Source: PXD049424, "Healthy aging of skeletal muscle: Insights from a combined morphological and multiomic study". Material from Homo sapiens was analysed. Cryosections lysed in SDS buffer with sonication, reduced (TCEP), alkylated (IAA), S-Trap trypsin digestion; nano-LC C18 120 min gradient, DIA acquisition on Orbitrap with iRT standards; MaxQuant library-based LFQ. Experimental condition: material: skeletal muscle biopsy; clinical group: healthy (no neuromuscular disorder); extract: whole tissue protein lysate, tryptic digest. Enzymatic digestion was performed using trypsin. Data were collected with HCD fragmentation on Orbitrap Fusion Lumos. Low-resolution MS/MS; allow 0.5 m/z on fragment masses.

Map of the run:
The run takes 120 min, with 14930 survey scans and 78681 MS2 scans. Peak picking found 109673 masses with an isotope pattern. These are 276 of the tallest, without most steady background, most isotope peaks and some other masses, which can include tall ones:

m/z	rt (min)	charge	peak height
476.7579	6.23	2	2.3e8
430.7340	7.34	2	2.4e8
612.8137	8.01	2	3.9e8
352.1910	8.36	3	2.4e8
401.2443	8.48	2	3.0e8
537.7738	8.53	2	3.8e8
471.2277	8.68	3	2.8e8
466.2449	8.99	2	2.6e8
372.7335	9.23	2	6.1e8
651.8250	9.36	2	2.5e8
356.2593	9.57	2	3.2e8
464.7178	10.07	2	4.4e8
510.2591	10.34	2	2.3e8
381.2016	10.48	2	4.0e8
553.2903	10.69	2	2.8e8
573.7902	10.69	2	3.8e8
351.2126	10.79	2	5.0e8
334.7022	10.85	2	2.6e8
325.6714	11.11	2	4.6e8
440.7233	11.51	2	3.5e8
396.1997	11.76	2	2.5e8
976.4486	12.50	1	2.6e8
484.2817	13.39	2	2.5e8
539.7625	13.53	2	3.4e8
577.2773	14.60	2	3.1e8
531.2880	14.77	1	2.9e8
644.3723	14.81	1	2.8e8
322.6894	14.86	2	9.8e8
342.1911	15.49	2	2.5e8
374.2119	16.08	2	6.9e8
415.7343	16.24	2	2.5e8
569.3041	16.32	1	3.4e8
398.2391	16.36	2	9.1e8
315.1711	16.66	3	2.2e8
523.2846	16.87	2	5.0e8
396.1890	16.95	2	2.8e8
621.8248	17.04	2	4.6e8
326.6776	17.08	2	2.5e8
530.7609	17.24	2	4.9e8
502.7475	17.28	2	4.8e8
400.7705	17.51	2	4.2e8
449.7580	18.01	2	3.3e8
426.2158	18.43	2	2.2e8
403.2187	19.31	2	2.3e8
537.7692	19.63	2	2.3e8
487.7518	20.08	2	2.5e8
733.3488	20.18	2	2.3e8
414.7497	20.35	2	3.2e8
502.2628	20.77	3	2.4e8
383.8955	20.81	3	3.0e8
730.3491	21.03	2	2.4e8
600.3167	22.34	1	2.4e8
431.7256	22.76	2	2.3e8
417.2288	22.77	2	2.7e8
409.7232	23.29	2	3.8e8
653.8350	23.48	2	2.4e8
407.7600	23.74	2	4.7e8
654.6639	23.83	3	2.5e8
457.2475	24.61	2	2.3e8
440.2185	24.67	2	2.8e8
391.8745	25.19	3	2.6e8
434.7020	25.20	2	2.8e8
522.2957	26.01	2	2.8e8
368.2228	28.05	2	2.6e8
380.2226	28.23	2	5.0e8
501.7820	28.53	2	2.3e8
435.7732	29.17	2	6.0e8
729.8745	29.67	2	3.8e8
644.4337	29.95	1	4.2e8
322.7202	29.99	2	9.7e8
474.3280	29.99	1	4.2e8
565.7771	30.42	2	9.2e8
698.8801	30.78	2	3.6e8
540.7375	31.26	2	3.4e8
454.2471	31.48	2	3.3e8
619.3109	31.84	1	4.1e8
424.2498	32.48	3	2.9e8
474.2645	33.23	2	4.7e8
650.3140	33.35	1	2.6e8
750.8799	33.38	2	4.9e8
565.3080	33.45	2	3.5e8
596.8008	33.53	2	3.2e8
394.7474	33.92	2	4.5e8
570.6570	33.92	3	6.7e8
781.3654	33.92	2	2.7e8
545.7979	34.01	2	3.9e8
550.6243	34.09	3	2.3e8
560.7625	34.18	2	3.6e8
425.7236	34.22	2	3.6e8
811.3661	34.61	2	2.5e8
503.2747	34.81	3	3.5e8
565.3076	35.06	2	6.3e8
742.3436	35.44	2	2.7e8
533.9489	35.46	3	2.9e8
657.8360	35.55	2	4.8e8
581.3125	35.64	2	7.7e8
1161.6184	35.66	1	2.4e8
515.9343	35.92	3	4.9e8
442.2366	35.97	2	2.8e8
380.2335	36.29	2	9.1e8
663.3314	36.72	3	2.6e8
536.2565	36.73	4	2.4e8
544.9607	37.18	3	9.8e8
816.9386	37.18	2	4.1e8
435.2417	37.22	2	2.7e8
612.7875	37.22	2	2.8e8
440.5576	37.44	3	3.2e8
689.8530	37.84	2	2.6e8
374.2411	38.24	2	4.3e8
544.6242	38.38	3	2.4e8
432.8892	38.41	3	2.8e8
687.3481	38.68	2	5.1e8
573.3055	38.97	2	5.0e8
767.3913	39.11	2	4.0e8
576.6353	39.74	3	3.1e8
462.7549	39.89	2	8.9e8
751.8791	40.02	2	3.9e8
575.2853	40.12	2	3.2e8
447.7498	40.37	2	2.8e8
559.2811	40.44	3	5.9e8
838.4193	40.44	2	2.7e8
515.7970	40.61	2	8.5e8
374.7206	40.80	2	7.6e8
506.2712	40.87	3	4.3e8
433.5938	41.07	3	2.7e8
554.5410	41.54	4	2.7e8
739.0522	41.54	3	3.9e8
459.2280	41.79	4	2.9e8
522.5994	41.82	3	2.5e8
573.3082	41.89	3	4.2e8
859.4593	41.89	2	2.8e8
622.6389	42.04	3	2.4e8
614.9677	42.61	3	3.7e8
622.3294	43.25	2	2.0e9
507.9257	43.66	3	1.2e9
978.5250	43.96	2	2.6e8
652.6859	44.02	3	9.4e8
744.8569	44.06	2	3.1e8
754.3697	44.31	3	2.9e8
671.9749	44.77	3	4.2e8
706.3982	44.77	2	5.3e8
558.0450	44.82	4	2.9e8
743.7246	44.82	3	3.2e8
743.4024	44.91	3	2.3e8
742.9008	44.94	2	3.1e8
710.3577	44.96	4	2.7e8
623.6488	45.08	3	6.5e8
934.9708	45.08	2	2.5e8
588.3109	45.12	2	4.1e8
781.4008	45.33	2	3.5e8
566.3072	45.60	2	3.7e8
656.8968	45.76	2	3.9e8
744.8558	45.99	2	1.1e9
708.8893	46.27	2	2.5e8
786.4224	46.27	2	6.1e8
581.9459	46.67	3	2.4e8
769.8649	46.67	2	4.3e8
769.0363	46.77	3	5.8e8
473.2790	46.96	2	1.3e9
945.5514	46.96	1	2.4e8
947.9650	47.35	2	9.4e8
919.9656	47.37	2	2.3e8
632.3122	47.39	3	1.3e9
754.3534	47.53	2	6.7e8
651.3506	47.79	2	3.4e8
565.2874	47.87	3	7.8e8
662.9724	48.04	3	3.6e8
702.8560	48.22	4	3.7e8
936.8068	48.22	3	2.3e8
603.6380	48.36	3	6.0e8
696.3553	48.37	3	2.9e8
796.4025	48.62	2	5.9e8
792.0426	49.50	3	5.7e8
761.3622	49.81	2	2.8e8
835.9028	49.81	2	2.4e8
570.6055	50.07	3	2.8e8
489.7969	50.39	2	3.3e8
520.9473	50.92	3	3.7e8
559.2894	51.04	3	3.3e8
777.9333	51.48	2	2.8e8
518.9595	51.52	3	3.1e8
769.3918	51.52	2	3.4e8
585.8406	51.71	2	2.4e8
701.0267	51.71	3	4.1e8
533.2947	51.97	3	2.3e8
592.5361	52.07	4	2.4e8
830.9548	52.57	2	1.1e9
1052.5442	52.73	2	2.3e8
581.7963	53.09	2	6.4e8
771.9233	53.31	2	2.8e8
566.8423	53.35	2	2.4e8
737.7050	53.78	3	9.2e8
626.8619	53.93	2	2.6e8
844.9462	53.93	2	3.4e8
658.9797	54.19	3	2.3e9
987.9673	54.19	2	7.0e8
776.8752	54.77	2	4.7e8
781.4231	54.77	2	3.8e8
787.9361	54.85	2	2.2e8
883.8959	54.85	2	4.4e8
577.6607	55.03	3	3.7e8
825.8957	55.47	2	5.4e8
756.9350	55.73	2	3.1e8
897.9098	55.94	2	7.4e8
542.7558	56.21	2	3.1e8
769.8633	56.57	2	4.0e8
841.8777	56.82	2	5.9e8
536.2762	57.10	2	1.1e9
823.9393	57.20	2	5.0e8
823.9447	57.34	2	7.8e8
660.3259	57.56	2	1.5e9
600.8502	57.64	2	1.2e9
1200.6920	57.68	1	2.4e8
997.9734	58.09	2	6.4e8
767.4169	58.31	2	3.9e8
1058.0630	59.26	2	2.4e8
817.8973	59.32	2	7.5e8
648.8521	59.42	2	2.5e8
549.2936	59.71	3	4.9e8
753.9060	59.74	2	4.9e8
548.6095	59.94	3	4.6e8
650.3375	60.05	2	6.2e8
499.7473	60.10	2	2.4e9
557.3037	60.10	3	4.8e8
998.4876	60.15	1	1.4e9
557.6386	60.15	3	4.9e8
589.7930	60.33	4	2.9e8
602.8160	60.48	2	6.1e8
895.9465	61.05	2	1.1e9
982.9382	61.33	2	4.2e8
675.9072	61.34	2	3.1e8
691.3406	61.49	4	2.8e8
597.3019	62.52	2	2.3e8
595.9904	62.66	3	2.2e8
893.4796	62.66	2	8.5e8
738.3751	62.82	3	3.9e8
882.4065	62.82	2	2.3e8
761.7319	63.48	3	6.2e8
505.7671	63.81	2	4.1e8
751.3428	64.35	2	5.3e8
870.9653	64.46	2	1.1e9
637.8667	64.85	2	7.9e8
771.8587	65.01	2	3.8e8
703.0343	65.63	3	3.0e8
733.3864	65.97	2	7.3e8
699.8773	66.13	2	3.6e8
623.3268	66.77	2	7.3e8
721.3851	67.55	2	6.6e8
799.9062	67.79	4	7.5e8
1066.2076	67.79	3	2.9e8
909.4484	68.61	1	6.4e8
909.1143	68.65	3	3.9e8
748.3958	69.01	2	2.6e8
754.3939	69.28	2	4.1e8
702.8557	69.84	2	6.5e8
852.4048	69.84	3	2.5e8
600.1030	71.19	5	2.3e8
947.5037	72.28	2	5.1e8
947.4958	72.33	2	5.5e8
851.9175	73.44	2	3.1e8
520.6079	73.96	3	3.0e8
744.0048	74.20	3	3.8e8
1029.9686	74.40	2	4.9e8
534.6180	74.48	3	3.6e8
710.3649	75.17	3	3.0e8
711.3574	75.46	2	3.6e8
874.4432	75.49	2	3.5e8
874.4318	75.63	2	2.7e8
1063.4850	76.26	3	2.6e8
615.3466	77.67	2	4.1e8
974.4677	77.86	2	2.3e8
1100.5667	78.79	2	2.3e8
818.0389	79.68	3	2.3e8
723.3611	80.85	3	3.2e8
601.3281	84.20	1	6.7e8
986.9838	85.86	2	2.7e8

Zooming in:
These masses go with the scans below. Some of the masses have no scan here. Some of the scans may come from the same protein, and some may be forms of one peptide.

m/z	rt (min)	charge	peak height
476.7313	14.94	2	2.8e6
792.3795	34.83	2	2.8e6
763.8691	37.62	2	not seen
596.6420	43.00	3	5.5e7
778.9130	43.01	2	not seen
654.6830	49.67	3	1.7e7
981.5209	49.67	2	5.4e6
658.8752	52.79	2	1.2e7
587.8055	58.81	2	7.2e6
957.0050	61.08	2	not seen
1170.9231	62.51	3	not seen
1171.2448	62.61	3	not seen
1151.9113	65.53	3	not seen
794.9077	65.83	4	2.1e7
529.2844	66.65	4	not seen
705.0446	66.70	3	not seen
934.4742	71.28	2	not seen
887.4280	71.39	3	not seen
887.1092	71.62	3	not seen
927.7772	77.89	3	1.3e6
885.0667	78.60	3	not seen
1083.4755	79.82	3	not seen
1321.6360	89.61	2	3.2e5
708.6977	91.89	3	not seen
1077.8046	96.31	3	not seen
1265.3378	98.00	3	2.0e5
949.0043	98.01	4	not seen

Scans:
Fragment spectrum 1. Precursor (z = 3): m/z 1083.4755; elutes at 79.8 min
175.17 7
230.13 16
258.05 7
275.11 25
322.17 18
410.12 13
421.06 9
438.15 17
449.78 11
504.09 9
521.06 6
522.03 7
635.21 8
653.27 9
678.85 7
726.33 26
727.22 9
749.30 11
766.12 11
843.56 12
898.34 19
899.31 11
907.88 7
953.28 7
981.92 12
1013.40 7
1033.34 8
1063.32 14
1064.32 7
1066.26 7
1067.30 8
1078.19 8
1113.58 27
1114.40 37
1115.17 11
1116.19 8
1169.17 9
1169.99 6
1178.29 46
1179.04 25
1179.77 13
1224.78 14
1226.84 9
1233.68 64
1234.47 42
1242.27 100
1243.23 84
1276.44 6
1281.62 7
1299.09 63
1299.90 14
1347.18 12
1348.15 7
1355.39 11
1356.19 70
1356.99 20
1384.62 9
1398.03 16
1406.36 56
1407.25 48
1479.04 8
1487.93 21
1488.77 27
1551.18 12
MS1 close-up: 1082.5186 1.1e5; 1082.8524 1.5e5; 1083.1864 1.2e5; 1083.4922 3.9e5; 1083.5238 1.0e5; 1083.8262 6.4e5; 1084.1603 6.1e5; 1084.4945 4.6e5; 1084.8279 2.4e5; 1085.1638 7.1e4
Labelled peaks:
y1: 175.17
y2: 322.17
y6: 898.34
y6 2+: 449.78
y7: 1013.40
y10 2+: 678.85
y13 2+: 843.56
y14 2+: 907.88
y15 2+: 981.92
y16 2+: 1063.32
y17 2+: 1113.58
y18 2+: 1178.29
y19 2+: 1242.27
y20 2+: 1299.09
y21 2+: 1355.39
y22 2+: 1406.36
y23 2+: 1487.93
b2: 275.11
b3: 438.15
b5: 653.27
b6: 766.12
y18-H2O 2+: 1169.17
b2-NH3: 258.05
b3-NH3: 421.06
b4-H2O: 521.06
b4-NH3: 522.03
b5-H2O: 635.21
b6-NH3: 749.30
a3: 410.12
y6 13C: 899.31
Candidates: {"C[Carbamidomethyl]NYTNIQETYFEVTELTEDQRYEFR": 0.90}

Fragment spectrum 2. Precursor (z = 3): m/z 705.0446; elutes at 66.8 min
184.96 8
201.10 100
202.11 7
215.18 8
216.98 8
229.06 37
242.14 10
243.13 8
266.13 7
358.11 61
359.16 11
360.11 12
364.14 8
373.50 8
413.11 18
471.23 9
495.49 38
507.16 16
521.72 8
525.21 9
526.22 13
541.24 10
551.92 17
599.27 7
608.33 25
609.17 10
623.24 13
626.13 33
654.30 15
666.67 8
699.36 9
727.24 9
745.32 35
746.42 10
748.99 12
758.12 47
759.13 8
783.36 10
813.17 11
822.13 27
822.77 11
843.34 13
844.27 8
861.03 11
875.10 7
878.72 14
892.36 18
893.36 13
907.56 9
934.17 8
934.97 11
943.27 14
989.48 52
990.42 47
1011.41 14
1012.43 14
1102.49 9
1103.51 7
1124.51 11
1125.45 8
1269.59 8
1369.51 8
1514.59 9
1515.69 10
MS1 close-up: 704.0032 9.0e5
Labelled peaks:
y3: 360.11
y4: 507.16
y5: 608.33
y6: 745.32
y7: 892.36
y8: 989.48
y8 2+: 495.49
y9: 1102.49
y9 2+: 551.92
y13: 1514.59
y13 2+: 758.12
y14 2+: 822.13
y15 2+: 878.72
y16 2+: 943.27
y17 3+: 666.67
b2: 229.06
b3: 358.11
b4: 471.23
b5: 599.27
b7: 783.36
b9: 1011.41
b10: 1124.51
y6-H2O: 727.24
y13-H2O 2+: 748.99
a2: 201.10
b16 2+ or y16-NH3 2+: 934.97
prec-H2O 3+: 699.36
b3 13C: 359.16
y5 13C: 609.17
y6 13C: 746.42
y7 13C: 893.36
y9 13C: 1103.51
b10 13C: 1125.45
y13 13C: 1515.69
Candidates: {"DIEIKPSVELPFHTFNVK": 0.90}

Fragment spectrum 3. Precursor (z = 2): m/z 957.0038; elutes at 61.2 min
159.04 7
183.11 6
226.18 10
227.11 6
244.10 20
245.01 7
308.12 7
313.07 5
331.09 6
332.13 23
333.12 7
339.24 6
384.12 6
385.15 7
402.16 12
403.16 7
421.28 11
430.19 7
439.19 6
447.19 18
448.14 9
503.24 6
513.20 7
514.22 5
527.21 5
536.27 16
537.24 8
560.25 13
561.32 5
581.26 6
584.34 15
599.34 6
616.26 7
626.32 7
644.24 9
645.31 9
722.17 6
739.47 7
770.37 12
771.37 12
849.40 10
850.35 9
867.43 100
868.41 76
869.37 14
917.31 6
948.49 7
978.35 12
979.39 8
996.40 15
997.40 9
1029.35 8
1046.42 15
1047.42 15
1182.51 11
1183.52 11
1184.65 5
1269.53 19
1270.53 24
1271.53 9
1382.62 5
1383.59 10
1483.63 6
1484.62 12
Labelled peaks:
y4: 332.13
y5: 447.19
y6: 560.25
y8: 770.37
y9: 867.43
y10: 996.40
y11: 1182.51
y12: 1269.53
y13: 1382.62
y14: 1483.63
b2: 244.10
b3: 331.09
b4: 430.19
b6: 644.24
b8: 917.31
b9: 1046.42
y9-H2O: 849.40
b2-H2O: 226.18
b3-H2O: 313.07
b5-H2O: 513.20
b6-H2O: 626.32
b9-NH3: 1029.35
a4: 402.16
a5: 503.24
a6: 616.26
Imm-W: 159.04
y6 13C: 561.32
y10 13C: 997.40
Candidates: {"KDSVTLSWEPPLIDGGAK": 0.99}

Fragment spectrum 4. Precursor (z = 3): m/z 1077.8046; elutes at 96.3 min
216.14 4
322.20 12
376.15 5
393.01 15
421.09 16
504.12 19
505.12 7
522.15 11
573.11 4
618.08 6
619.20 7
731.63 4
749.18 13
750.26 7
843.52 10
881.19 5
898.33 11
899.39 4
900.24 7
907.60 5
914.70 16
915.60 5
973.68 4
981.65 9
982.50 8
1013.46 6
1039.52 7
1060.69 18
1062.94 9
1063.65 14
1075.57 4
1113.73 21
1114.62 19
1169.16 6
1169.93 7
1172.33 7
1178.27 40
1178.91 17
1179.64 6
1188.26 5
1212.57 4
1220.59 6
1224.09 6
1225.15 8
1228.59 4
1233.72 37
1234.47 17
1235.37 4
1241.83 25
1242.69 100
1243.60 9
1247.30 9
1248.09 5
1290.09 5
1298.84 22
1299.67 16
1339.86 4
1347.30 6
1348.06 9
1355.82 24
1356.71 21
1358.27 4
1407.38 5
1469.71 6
Labelled peaks:
y2: 322.20
y6: 898.33
y7: 1013.46
y13 2+: 843.52
y15 2+: 981.65
y16 2+: 1062.94
y17 2+: 1113.73
y18 2+: 1178.27
y19 2+: 1241.83
y20 2+: 1298.84
y21 2+: 1355.82
b3: 421.09
b4: 522.15
b6: 749.18
y18-H2O 2+: 1169.16
b4-H2O: 504.12
b5-NH3: 619.20
a3: 393.01
b6 13C: 750.26
y6 13C: 899.39
Candidates: {"C[Pyro-carbamidomethyl]NYTNIQETYFEVTELTEDQRYEFR": 0.40}

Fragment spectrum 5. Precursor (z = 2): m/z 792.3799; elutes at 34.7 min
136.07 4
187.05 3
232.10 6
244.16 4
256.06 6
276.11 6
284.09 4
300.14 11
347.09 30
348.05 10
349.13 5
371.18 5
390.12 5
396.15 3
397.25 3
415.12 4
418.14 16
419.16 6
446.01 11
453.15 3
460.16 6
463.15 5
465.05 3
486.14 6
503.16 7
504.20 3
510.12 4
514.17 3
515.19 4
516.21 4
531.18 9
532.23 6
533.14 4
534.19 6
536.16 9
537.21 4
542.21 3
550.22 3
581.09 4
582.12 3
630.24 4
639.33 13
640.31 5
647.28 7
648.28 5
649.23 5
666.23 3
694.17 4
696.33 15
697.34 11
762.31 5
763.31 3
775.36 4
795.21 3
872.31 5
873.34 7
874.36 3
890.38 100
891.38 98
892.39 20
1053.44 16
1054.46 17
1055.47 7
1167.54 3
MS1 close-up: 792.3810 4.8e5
Labelled peaks:
y2: 244.16
y5: 542.21
y6: 639.33
y7: 696.33
y9: 890.38
y9 2+: 446.01
y10: 1053.44
b2: 232.10
b3: 347.09
b4: 418.14
b5: 531.18
b6: 694.17
y8-H2O: 775.36
y9-NH3: 873.34
a4: 390.12
a5: 503.16
a6: 666.23
Imm-Y: 136.07
b4 13C: 419.16
y6 13C: 640.31
y9-NH3 13C: 874.36
Candidates: {"AC[Carbamidomethyl]DALYPPGPPSNPK": 0.99}

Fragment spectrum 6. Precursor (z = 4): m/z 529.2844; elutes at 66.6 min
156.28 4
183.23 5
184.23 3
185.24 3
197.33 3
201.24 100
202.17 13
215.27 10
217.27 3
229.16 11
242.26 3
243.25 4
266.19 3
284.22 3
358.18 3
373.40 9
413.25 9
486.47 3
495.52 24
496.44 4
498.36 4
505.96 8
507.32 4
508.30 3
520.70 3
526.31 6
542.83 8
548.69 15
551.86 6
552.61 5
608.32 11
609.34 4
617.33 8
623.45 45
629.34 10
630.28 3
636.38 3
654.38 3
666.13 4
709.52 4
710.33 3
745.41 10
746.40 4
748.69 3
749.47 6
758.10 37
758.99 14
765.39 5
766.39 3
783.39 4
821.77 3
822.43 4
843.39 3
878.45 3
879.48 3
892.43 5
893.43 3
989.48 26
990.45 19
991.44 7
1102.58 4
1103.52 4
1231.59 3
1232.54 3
Labelled peaks:
y13 2+: 758.10
y14 2+: 822.43
y14 3+: 548.69
y16 3+: 629.34
b2: 229.16
b3: 358.18
b7: 783.39
b7-H2O: 765.39
a2: 201.24
y16-H2O 3+ or b16 3+: 623.45
Candidates: {"DIEIKPSVELPFHTFN[Deamidated]VK": 0.50, "DIEIKPSVELPFHTFNVK with an M+1 precursor": 0.30}
The 1 Da shift has two readings: isotope or deamidation.

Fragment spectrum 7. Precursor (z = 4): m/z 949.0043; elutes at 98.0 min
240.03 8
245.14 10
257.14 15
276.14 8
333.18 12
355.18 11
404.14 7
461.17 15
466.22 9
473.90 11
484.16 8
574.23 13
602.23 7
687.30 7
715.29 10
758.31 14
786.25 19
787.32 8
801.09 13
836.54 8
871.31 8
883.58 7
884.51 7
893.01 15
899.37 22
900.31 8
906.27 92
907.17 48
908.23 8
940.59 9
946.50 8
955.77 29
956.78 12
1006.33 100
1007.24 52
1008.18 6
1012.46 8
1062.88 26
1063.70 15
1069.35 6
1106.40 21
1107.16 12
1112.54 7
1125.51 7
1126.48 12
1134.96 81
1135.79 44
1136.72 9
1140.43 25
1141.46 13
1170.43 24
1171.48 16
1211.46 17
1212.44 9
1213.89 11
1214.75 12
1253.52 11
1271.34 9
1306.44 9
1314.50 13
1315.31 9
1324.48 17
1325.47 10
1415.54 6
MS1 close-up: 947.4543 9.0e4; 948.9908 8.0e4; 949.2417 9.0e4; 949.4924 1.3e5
Labelled peaks:
y9: 946.50
y9 2+: 473.90
y15 2+: 801.09
y17 2+: 906.27
y18 2+: 955.77
y19 2+: 1006.33
y20 2+: 1062.88
y21 2+: 1106.40
y22 2+: 1134.96
y23 2+: 1170.43
y24 2+: 1213.89
y26 2+: 1314.50
b2: 245.14
b11: 1253.52
b5-H2O: 484.16
Candidates: {"EDVGTYELC[Carbamidomethyl]VSNSAGSITVPITIIVLDRPGPPGPIR": 0.90}

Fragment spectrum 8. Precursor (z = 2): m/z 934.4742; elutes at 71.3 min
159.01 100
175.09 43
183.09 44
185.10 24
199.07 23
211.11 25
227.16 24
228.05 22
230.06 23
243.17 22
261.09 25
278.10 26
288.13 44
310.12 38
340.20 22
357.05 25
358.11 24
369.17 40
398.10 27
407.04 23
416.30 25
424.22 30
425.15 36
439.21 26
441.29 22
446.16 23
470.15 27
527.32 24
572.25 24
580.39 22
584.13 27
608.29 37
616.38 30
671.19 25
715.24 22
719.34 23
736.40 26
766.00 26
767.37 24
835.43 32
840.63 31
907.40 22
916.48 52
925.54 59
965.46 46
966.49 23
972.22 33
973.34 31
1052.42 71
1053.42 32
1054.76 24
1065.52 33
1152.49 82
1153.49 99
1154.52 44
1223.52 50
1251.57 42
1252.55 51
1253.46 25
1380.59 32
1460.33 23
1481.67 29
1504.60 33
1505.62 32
Labelled peaks:
y2: 310.12
y3: 424.22
y5: 608.29
y6: 736.40
y7: 835.43
y9: 1065.52
y10: 1152.49
y11: 1251.57
y12: 1380.59
y13: 1481.67
y3-NH3: 407.04
y6-NH3: 719.34
b2-H2O: 183.09
b3-H2O: 369.17
b4-H2O: 470.15
prec-H2O 2+: 925.54
Imm-W: 159.01
Candidates: {"LSWTQ[Deamidated]VSTEVQALNYK": 0.25, "LSWTQVSTEVQ[Deamidated]ALNYK": 0.10, "LSWTQVSTEVQALNYK with an M+1 precursor": 0.05}

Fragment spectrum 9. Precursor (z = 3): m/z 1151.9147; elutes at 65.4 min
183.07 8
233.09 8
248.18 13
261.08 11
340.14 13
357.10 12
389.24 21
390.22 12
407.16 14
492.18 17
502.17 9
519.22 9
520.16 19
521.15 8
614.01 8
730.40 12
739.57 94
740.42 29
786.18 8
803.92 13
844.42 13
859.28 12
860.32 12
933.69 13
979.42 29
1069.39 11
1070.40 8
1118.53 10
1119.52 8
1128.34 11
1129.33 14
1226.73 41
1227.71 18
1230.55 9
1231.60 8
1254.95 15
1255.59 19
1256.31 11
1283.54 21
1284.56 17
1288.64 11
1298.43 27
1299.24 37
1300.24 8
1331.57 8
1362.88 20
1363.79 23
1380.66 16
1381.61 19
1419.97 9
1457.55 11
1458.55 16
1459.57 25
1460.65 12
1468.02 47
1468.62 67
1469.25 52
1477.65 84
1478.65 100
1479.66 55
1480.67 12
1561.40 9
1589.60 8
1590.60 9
Labelled peaks:
y2: 248.18
y5: 519.22
y8: 844.42
y11: 1129.33
y12: 1226.73
y12 2+: 614.01
y13: 1283.54
y14: 1380.66
y15: 1477.65
y15 2+: 739.57
y18 2+: 933.69
y22 2+: 1128.34
y26 2+: 1298.43
y27 2+: 1362.88
b5: 520.16
b7: 730.40
b8: 859.28
b25 2+: 1255.59
b29 2+: 1468.62
a5: 492.18
b5 13C: 521.15
y12 13C: 1227.71
y13 13C: 1284.56
Candidates: {"YGIGEPLESGPVTACNPYKPPGPPSTPEVSAITK": 0.90}

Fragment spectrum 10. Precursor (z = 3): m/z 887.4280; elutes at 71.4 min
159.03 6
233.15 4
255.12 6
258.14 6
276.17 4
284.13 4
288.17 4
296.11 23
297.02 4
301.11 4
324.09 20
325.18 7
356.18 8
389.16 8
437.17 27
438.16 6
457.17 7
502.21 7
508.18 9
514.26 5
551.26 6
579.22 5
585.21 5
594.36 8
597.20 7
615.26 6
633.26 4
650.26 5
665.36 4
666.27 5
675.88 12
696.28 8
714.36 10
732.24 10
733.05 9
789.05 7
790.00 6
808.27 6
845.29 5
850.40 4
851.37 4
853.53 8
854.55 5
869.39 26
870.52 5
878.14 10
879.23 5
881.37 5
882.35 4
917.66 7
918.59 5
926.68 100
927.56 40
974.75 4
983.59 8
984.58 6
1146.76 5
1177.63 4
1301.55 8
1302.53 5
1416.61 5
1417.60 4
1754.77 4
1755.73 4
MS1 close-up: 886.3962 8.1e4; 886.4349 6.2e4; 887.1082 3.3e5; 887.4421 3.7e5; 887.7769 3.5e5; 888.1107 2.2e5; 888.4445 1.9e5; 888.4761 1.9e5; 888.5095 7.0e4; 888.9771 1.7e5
Labelled peaks:
y2: 276.17
y3: 389.16
y5: 665.36
y10 2+: 594.36
y12: 1301.55
y13: 1416.61
y16: 1754.77
y16 2+: 878.14
y17 2+: 926.68
y18 2+: 983.59
b2: 324.09
b3: 437.17
b4: 508.18
b6: 808.27
y2-H2O: 258.14
a2: 296.11
a5: 666.27
y16-NH3 2+ or y16-H2O 2+: 869.39
Imm-W: 159.03
b3 13C: 438.16
y12 13C: 1302.53
y13 13C: 1417.60
y16 13C: 1755.73
Candidates: {"C[Carbamidomethyl]YLAWNPPLQDGGANISHYIIEK with an M+1 precursor": 0.30, "C[Carbamidomethyl]YLAWNPPLQ[Deamidated]DGGANISHYIIEK": 0.30, "C[Carbamidomethyl]YLAWNPPLQDGGAN[Deamidated]ISHYIIEK": 0.10, "C[Carbamidomethyl]YLAWN[Deamidated]PPLQDGGANISHYIIEK": 0.05}

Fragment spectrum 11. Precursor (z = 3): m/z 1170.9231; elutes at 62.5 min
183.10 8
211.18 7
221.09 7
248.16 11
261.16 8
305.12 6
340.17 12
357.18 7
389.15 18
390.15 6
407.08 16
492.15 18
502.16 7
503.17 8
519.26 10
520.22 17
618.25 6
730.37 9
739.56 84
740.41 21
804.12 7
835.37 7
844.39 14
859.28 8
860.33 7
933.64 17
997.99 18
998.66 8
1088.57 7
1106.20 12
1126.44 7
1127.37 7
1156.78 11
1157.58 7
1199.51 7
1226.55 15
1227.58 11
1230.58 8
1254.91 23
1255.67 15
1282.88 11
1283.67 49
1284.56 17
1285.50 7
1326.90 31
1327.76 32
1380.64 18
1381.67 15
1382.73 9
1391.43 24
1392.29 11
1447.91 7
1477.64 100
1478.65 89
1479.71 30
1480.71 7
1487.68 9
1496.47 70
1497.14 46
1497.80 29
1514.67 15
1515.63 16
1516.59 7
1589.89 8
Compared with scan 9, this peptide measures about 57.03 Da heavier. Recurring here: that scan's y2, y5, y8, y12, y14, y15, y15 2+ and y18 2+. Moved by the same mass, divided by the ion's charge: scan 9's b29 2+ to 1497.14, y22 2+ to 1156.78, y26 2+ to 1326.90, y27 2+ to 1391.43.
Labelled peaks:
y2: 248.16
y5: 519.26
y6: 618.25
y8: 844.39
y12: 1226.55
y14: 1380.64
y15: 1477.64
y15 2+: 739.56
y18 2+: 933.64
y21 2+: 1106.20
y22 2+: 1156.78
y24 2+: 1254.91
y26 2+: 1326.90
y27 2+: 1391.43
y28 2+: 1447.91
y29 2+: 1496.47
y29 3+: 997.99
b2: 221.09
b5: 520.22
b7: 730.37
b8: 859.28
b12: 1199.51
b29 2+: 1497.14
a5: 492.15
y13 or b25 2+: 1283.67
y12 13C: 1227.58
y14 13C: 1381.67
y15 13C: 1478.65
Candidates: {"YGIGEPLESGPVTAC[Carbamidomethyl]NPYKPPGPPSTPEVSAITK": 0.99}

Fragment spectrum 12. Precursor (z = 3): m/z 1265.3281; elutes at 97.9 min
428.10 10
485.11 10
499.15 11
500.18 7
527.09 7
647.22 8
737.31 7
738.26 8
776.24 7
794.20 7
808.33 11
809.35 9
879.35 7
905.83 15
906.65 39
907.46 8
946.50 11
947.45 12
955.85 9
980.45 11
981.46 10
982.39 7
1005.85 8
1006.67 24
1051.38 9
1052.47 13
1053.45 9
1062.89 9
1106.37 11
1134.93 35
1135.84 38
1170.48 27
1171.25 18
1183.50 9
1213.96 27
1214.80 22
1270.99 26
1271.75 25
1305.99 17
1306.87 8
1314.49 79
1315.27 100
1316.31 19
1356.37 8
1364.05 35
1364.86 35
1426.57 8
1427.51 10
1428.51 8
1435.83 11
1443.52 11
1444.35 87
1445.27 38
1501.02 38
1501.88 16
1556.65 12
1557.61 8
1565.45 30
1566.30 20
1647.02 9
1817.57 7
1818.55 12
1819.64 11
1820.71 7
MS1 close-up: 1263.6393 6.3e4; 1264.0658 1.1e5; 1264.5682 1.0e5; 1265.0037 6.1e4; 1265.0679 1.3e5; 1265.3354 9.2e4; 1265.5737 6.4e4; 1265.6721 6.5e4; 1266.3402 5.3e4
Against scan 7, the neutral mass is about 0.97 Da heavier. Shared peaks include scan 7's y9, y18 2+, y20 2+, y21 2+, y22 2+, y23 2+, y24 2+ and y26 2+.
Labelled peaks:
y9: 946.50
y18 2+: 955.85
y20 2+: 1062.89
y21 2+: 1106.37
y22 2+: 1134.93
y23 2+: 1170.48
y24 2+: 1213.96
y26 2+: 1314.49
y27 2+: 1364.05
y28 2+: 1444.35
y29 2+: 1501.02
y30 2+: 1565.45
y31 2+: 1647.02
b7: 794.20
b6-H2O: 647.22
b7-H2O: 776.24
a8: 879.35
a13: 1427.51
Candidates: {"EDVGTYELC[Carbamidomethyl]VSN[Deamidated]SAGSITVPITIIVLDRPGPPGPIR": 0.80}

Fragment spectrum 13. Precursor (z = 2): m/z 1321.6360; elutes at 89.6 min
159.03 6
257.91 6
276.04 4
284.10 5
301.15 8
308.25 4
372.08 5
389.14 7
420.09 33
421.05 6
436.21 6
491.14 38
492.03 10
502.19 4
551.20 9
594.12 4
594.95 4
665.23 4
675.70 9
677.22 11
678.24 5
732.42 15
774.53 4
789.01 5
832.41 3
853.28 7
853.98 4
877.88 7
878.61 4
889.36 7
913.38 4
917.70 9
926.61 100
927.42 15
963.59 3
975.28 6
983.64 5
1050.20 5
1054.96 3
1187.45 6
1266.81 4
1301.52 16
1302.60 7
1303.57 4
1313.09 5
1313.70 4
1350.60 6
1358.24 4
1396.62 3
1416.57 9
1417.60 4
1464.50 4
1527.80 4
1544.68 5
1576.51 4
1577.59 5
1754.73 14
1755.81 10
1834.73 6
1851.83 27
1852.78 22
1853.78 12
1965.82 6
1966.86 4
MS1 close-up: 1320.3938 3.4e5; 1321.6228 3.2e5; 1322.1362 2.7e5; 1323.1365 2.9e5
Labelled peaks:
y2: 276.04
y3: 389.14
y4: 502.19
y5: 665.23
y7: 889.36
y10: 1187.45
y12: 1301.52
y13: 1416.57
y14: 1544.68
y16: 1754.73
y16 2+: 877.88
y17: 1851.83
y17 2+: 926.61
y18: 1965.82
y18 2+: 983.64
b3: 420.09
b4: 491.14
b5: 677.22
y3-NH3: 372.08
y17-NH3: 1834.73
Imm-W: 159.03
b3 13C: 421.05
b4 13C: 492.03
b5 13C: 678.24
y12 13C: 1302.60
y13 13C: 1417.60
y16 13C: 1755.81
y17 13C: 1852.78
y18 13C: 1966.86
Candidates: {"C[Pyro-carbamidomethyl]YLAWNPPLQDGGANISHYIIEK": 0.70}

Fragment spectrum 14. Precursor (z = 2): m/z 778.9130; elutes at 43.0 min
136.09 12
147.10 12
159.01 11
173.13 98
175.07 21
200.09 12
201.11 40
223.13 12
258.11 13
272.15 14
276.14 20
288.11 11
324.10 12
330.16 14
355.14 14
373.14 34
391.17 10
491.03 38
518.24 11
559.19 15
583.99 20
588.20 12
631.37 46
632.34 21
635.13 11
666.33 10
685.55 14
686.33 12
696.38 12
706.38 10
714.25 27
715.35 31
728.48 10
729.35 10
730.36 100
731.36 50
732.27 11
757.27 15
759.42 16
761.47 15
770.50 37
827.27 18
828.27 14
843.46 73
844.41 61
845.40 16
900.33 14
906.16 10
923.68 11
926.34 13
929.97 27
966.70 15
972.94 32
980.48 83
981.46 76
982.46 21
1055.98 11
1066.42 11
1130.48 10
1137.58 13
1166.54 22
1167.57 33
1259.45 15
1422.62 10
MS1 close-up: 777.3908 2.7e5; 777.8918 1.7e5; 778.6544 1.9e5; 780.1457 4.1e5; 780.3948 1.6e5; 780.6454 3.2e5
Labelled peaks:
y1: 175.07
y6: 631.37
y7: 730.36
y8: 843.46
y9: 980.48
y9 2+: 491.03
y10: 1166.54
y10 2+: 583.99
y13 2+: 728.48
b4: 391.17
b6: 714.25
b7: 827.27
b8: 926.34
b3-H2O: 272.15
b4-H2O: 373.14
b5-H2O: 559.19
b6-H2O: 696.38
Imm-W: 159.01
y6 13C: 632.34
y7 13C: 731.36
Candidates: {"TSTTWHIVSQAVAR": 0.99}

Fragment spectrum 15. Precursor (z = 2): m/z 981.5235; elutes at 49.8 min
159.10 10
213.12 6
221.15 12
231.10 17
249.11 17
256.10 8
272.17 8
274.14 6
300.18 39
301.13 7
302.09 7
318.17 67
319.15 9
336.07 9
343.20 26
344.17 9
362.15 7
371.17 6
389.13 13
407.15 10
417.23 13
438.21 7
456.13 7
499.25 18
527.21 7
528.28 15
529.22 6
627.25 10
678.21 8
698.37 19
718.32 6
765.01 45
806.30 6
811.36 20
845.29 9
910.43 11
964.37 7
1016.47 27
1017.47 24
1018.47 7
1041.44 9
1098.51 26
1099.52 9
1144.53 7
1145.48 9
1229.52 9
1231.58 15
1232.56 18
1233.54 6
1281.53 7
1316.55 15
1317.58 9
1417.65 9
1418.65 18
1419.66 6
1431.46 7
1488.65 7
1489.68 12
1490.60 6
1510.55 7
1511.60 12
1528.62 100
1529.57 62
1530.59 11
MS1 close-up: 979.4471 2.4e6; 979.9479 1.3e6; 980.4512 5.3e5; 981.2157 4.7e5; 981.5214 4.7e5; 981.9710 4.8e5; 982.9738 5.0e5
Labelled peaks:
y3: 343.20
y6: 528.28
y8: 806.30
y10: 1016.47
y11: 1144.53
y12: 1231.58
y13: 1417.65
y14: 1488.65
y16 2+: 845.29
b3: 274.14
b3-H2O: 256.10
b5-H2O: 456.13
b6-H2O: 527.21
Imm-W: 159.10
y6 13C: 529.22
Candidates: {"SSVSLAWSKPIYDGGAPVK": 0.90}

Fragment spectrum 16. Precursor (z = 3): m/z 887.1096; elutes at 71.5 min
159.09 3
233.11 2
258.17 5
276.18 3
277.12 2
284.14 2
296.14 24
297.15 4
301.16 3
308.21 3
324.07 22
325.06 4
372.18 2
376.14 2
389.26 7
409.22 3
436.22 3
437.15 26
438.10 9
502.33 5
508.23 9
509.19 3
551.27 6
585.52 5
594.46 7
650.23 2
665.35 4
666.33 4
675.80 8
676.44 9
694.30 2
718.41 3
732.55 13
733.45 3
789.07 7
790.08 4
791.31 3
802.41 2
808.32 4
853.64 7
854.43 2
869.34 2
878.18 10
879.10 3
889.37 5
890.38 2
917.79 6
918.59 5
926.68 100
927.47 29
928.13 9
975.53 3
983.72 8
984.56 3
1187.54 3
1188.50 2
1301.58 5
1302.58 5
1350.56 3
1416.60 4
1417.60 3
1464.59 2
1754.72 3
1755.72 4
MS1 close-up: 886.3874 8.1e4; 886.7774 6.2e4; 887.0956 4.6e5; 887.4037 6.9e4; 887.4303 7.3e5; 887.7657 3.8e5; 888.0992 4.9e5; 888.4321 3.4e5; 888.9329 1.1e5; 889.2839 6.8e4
Labelled peaks:
y2: 276.18
y3: 389.26
y4: 502.33
y5: 665.35
y6: 802.41
y7: 889.37
y10: 1187.54
y10 2+: 594.46
y12: 1301.58
y13: 1416.60
y16 2+: 878.18
y17 2+: 926.68
y18 2+: 983.72
b2: 324.07
b3: 437.15
b4: 508.23
b5: 694.30
b6: 808.32
y2-H2O: 258.17
y3-NH3: 372.18
a2: 296.14
a3: 409.22
Imm-W: 159.09
b3 13C: 438.10
b4 13C: 509.19
y7 13C: 890.38
y10 13C: 1188.50
y12 13C: 1302.58
y13 13C: 1417.60
Candidates: {"C[Carbamidomethyl]YLAWNPPLQDGGANISHYIIEK": 0.90}

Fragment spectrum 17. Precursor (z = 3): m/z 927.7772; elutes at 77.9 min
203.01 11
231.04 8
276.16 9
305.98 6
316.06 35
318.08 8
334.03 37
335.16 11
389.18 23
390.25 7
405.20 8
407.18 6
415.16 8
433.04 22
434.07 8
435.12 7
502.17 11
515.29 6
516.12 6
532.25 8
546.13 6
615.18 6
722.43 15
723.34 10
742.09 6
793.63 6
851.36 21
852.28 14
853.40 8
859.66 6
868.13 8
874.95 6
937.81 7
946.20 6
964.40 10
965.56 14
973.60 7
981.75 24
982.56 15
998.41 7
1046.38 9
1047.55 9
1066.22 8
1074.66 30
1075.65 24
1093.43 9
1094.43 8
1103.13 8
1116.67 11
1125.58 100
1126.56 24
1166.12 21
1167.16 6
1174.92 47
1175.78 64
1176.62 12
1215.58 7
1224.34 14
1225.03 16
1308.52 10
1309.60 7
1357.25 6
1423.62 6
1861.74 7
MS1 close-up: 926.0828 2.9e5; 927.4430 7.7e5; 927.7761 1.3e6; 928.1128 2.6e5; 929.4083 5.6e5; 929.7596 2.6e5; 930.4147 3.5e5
Labelled peaks:
y2: 276.16
y3: 389.18
y4: 502.17
y6: 722.43
y7: 851.36
y8: 964.40
y9: 1093.43
y13: 1423.62
y16 2+: 868.13
y17 2+: 946.20
y18 2+: 981.75
y19 2+: 1074.66
y21 2+: 1174.92
y22 2+: 1224.34
b2: 203.01
b3: 334.03
b4: 433.04
b5: 532.25
b9: 1046.38
b18 2+: 965.56
b3-H2O: 316.06
b4-H2O: 415.16
b6-H2O: 615.18
a3: 305.98
a4: 405.20
y12 or b24-H2O 2+: 1308.52
y3 13C: 390.25
b4 13C: 434.07
y7 13C: 852.28
y9 13C: 1094.43
Candidates: {"DSMVVTWARPVDDGGTEIEGYILEK with an M+1 precursor": 0.45}

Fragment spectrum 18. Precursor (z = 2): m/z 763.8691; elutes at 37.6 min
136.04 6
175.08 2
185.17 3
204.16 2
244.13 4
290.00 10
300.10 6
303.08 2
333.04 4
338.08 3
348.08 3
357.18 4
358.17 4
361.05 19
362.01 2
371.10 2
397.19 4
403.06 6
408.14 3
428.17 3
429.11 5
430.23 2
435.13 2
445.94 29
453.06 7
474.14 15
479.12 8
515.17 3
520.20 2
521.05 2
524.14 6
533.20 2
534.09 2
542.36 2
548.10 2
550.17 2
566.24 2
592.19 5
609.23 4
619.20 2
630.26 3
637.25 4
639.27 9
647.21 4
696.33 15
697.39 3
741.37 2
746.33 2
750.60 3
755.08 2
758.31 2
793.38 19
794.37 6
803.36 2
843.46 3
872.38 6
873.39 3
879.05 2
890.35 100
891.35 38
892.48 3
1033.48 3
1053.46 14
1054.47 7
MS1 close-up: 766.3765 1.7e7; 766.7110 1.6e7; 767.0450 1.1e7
Compared with scan 5, this peptide measures about 57.02 Da lighter. Shared peaks include scan 5's y2, y5, y6, y7, y9, y9 2+ and y10. Moved by the same mass: scan 5's b2 to 175.08, b3 to 290.00, b4 to 361.05, b5 to 474.14, b6 to 637.25.
Labelled peaks:
y2: 244.13
y3: 358.17
y5: 542.36
y6: 639.27
y7: 696.33
y8: 793.38
y8 2+: 397.19
y9: 890.35
y9 2+: 445.94
y10: 1053.46
b2: 175.08
b3: 290.00
b4: 361.05
b5: 474.14
b6: 637.25
y4-NH3: 428.17
y5-H2O: 524.14
y9-H2O: 872.38
b6-H2O: 619.20
a4: 333.04
a6: 609.23
a8: 803.36
Imm-Y: 136.04
b4 13C: 362.01
y7 13C: 697.39
y8 13C: 794.37
y9 13C: 891.35
Candidates: {"ACDALYPPGPPSNPK": 0.99}

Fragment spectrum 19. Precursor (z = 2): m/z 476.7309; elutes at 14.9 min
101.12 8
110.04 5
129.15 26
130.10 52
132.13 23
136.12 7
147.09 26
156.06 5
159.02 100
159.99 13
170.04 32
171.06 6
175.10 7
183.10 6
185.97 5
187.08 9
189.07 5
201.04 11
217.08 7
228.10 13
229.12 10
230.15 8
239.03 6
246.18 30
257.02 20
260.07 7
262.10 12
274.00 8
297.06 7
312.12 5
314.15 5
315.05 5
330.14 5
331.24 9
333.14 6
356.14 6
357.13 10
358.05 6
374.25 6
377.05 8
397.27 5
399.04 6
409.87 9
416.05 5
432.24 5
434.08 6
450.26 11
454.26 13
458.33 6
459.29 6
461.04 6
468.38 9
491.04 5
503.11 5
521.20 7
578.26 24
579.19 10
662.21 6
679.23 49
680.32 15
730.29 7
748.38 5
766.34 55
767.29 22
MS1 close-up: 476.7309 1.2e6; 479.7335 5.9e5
Labelled peaks:
y1: 147.09
y2: 246.18
y3: 374.25
y5: 578.26
y6: 679.23
y7: 766.34
b2: 274.00
y1-H2O: 129.15
y1-NH3: 130.10
y2-H2O: 228.10
y4-NH3: 458.33
y7-H2O: 748.38
b2-NH3: 257.02
b3-H2O: 357.13
y6 13C: 680.32
y7 13C: 767.29
Candidates: {"WSTCTQVK": 0.99}

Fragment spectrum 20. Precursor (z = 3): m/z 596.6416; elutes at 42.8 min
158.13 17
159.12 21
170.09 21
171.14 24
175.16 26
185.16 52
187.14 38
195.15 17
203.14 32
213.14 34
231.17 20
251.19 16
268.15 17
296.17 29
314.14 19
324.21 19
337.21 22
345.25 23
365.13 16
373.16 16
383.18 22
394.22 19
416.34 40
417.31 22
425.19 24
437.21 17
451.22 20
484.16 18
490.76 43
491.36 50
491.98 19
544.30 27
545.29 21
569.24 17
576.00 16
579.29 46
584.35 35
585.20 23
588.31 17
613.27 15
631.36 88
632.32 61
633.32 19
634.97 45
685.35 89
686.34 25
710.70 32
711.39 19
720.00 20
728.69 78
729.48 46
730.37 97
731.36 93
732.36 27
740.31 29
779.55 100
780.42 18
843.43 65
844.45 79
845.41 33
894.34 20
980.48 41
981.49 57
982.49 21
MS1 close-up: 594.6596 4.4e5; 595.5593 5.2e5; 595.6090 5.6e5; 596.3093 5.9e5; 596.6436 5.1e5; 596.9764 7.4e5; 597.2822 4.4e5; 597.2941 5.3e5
Labelled peaks:
y1: 175.16
y3: 345.25
y4: 416.34
y5: 544.30
y6: 631.36
y7: 730.37
y8: 843.43
y9: 980.48
y9 2+: 490.76
y12 2+: 685.35
y13 2+: 728.69
b2: 231.17
b3-H2O: 314.14
a2: 203.14
y6-H2O or b11-H2O 2+: 613.27
Imm-W: 159.12
Candidates: {"ETTSTTWHIVSQAVAR with an M+1 precursor": 0.50, "ETTSTTWHIVSQ[Deamidated]AVAR": 0.30}
The 1 Da shift has two readings: isotope or deamidation.

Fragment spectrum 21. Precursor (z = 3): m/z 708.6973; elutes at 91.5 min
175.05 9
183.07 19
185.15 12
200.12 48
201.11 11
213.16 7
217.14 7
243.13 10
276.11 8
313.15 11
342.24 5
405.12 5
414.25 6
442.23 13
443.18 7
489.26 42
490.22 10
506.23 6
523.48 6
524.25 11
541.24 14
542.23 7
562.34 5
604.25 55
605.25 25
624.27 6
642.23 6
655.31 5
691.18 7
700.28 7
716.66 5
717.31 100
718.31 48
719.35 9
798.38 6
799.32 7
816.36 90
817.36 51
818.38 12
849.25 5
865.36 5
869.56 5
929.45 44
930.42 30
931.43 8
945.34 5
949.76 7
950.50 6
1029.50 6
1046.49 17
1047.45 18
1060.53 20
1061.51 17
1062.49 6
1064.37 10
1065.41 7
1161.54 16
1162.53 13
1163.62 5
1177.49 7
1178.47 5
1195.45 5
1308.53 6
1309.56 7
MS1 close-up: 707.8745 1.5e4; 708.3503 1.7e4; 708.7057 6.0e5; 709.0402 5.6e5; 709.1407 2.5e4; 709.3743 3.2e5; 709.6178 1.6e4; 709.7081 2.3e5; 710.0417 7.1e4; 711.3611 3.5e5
Labelled peaks:
y1: 175.05
y2: 276.11
y4: 489.26
y5: 604.25
y6: 717.31
y8: 929.45
y9: 1060.53
y10: 1161.54
b2: 200.12
b3: 313.15
b4: 442.23
b5: 541.24
b6: 642.23
b10: 1064.37
b11: 1195.45
y6-NH3: 700.28
b2-NH3: 183.07
b6-H2O: 624.27
b9-H2O: 945.34
b10-H2O: 1046.49
b10-NH3: 1047.45
b11-H2O: 1177.49
b8 or y7: 816.36
y4 13C: 490.22
b5 13C: 542.23
y5 13C: 605.25
y6 13C: 718.31
y8 13C: 930.42
y9 13C: 1061.51
b10 13C: 1065.41
y10 13C: 1162.53
Candidates: {"AQIEVTSSFTMLVIDNVTR": 0.90}

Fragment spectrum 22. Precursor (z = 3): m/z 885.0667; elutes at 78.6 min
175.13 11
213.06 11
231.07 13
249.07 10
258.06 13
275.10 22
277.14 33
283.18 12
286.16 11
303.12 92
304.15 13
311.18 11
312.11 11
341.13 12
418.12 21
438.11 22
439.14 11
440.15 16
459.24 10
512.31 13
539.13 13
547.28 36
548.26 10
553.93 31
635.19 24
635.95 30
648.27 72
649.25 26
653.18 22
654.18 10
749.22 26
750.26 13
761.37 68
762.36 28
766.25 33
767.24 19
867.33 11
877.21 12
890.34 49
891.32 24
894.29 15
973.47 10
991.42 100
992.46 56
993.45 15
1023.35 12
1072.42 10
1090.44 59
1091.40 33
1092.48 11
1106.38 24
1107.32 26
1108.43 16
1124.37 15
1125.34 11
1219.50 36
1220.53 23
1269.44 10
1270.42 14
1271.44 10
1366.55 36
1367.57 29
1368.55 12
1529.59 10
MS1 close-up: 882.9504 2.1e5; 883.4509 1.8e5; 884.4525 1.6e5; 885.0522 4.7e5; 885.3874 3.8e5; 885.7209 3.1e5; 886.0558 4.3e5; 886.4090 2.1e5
Against scan 1, this peptide measures about 595.23 Da lighter. Recurring here: scan 1's b2, b3, b5, b6 and y1. Moved by the same mass: that scan's y6 to 303.12 (y2 here), y7 to 418.12 (y3 here).
Labelled peaks:
y1: 175.13
y2: 303.12
y3: 418.12
y4: 547.28
y5: 648.27
y6: 761.37
y7: 890.34
y8: 991.42
y9: 1090.44
y10: 1219.50
y11: 1366.55
y12: 1529.59
b2: 275.10
b3: 438.11
b4: 539.13
b5: 653.18
b6: 766.25
b7: 894.29
b8: 1023.35
b8 2+: 512.31
b9: 1124.37
y2-NH3: 286.16
y8-H2O: 973.47
y9-H2O: 1072.42
b2-NH3: 258.06
b6-NH3: 749.22
b7-NH3: 877.21
b9-H2O: 1106.38
b9-NH3: 1107.32
b10-H2O: 1269.44
b10-NH3: 1270.42
b5-H2O or b10-H2O 2+: 635.19
y4 13C: 548.26
y5 13C: 649.25
b5 13C: 654.18
b6-NH3 13C: 750.26
y6 13C: 762.36
b6 13C: 767.24
y7 13C: 891.32
y8 13C: 992.46
y9 13C: 1091.40
b9 13C: 1125.34
y10 13C: 1220.53
b10-NH3 13C: 1271.44
y11 13C: 1367.57
Candidates: {"C[Carbamidomethyl]NYTNIQETYFEVTELTEDQR": 0.99}

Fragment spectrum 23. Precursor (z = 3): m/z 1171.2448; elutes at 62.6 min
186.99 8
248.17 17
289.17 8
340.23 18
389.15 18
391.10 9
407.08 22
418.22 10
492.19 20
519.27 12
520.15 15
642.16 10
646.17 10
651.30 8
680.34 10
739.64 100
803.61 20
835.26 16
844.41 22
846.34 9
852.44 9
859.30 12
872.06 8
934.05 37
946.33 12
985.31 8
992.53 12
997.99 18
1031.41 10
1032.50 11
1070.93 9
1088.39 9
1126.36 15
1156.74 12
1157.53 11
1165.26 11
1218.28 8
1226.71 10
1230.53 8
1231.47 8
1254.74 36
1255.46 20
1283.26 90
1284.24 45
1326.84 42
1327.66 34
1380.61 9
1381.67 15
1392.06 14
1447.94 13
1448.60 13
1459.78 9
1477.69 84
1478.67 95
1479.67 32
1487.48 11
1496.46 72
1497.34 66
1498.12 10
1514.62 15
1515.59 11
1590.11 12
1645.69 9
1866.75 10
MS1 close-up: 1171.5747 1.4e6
Labelled peaks: -
Candidates: no confident match

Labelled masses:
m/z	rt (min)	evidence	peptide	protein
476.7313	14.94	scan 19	WSTCTQVK	TTN
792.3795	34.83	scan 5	AC[Carbamidomethyl]DALYPPGPPSNPK	TTN
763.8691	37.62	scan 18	ACDALYPPGPPSNPK	TTN
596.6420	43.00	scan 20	ETTSTTWHIVSQAVAR with an M+1 precursor (uncertain)	TTN, if the peptide is right
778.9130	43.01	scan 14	TSTTWHIVSQAVAR	TTN
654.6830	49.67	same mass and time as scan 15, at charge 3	SSVSLAWSKPIYDGGAPVK	TTN
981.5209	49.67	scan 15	SSVSLAWSKPIYDGGAPVK	TTN
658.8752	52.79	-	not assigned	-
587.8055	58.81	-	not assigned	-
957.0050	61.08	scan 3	KDSVTLSWEPPLIDGGAK	TTN
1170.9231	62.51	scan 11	YGIGEPLESGPVTAC[Carbamidomethyl]NPYKPPGPPSTPEVSAITK	TTN
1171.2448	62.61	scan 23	not assigned	-
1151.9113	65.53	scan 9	YGIGEPLESGPVTACNPYKPPGPPSTPEVSAITK	TTN
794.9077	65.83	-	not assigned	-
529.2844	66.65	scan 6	DIEIKPSVELPFHTFN[Deamidated]VK (only a guess)	TTN, if the peptide is right
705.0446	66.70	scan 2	DIEIKPSVELPFHTFNVK	TTN
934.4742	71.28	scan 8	LSWTQ[Deamidated]VSTEVQALNYK (only a guess)	TTN, if the peptide is right
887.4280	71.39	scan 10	C[Carbamidomethyl]YLAWNPPLQDGGANISHYIIEK with an M+1 precursor (only a guess)	TTN, if the peptide is right
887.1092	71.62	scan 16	C[Carbamidomethyl]YLAWNPPLQDGGANISHYIIEK	TTN
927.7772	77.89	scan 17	DSMVVTWARPVDDGGTEIEGYILEK with an M+1 precursor (only a guess)	TTN, if the peptide is right
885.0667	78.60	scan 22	C[Carbamidomethyl]NYTNIQETYFEVTELTEDQR	TTN
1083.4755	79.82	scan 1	C[Carbamidomethyl]NYTNIQETYFEVTELTEDQRYEFR	TTN
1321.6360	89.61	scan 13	C[Pyro-carbamidomethyl]YLAWNPPLQDGGANISHYIIEK (uncertain)	TTN, if the peptide is right
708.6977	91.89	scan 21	AQIEVTSSFTMLVIDNVTR	TTN
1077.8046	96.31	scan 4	C[Pyro-carbamidomethyl]NYTNIQETYFEVTELTEDQRYEFR (only a guess)	TTN, if the peptide is right
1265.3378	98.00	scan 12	EDVGTYELC[Carbamidomethyl]VSN[Deamidated]SAGSITVPITIIVLDRPGPPGPIR (uncertain)	TTN, if the peptide is right
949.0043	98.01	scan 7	EDVGTYELC[Carbamidomethyl]VSNSAGSITVPITIIVLDRPGPPGPIR	TTN

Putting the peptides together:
- Scans 1, 2, 3, 5, 7, 9, 11, 14, 15, 16, 18, 19, 21 and 22: 12 peptides of Titin (TTN, Q8WZ42). These scans cover residues 25746-25768, 25809-25842, 25923-25937, 25944-25962, 26079-26097, 26139-26156, 26269-26276, 26317-26334, 26387-26422, 26457-26470 and 26661-26685 of its 34350 residues. Scans 4, 6, 8, 10, 12, 13, 17 and 20 may belong here too.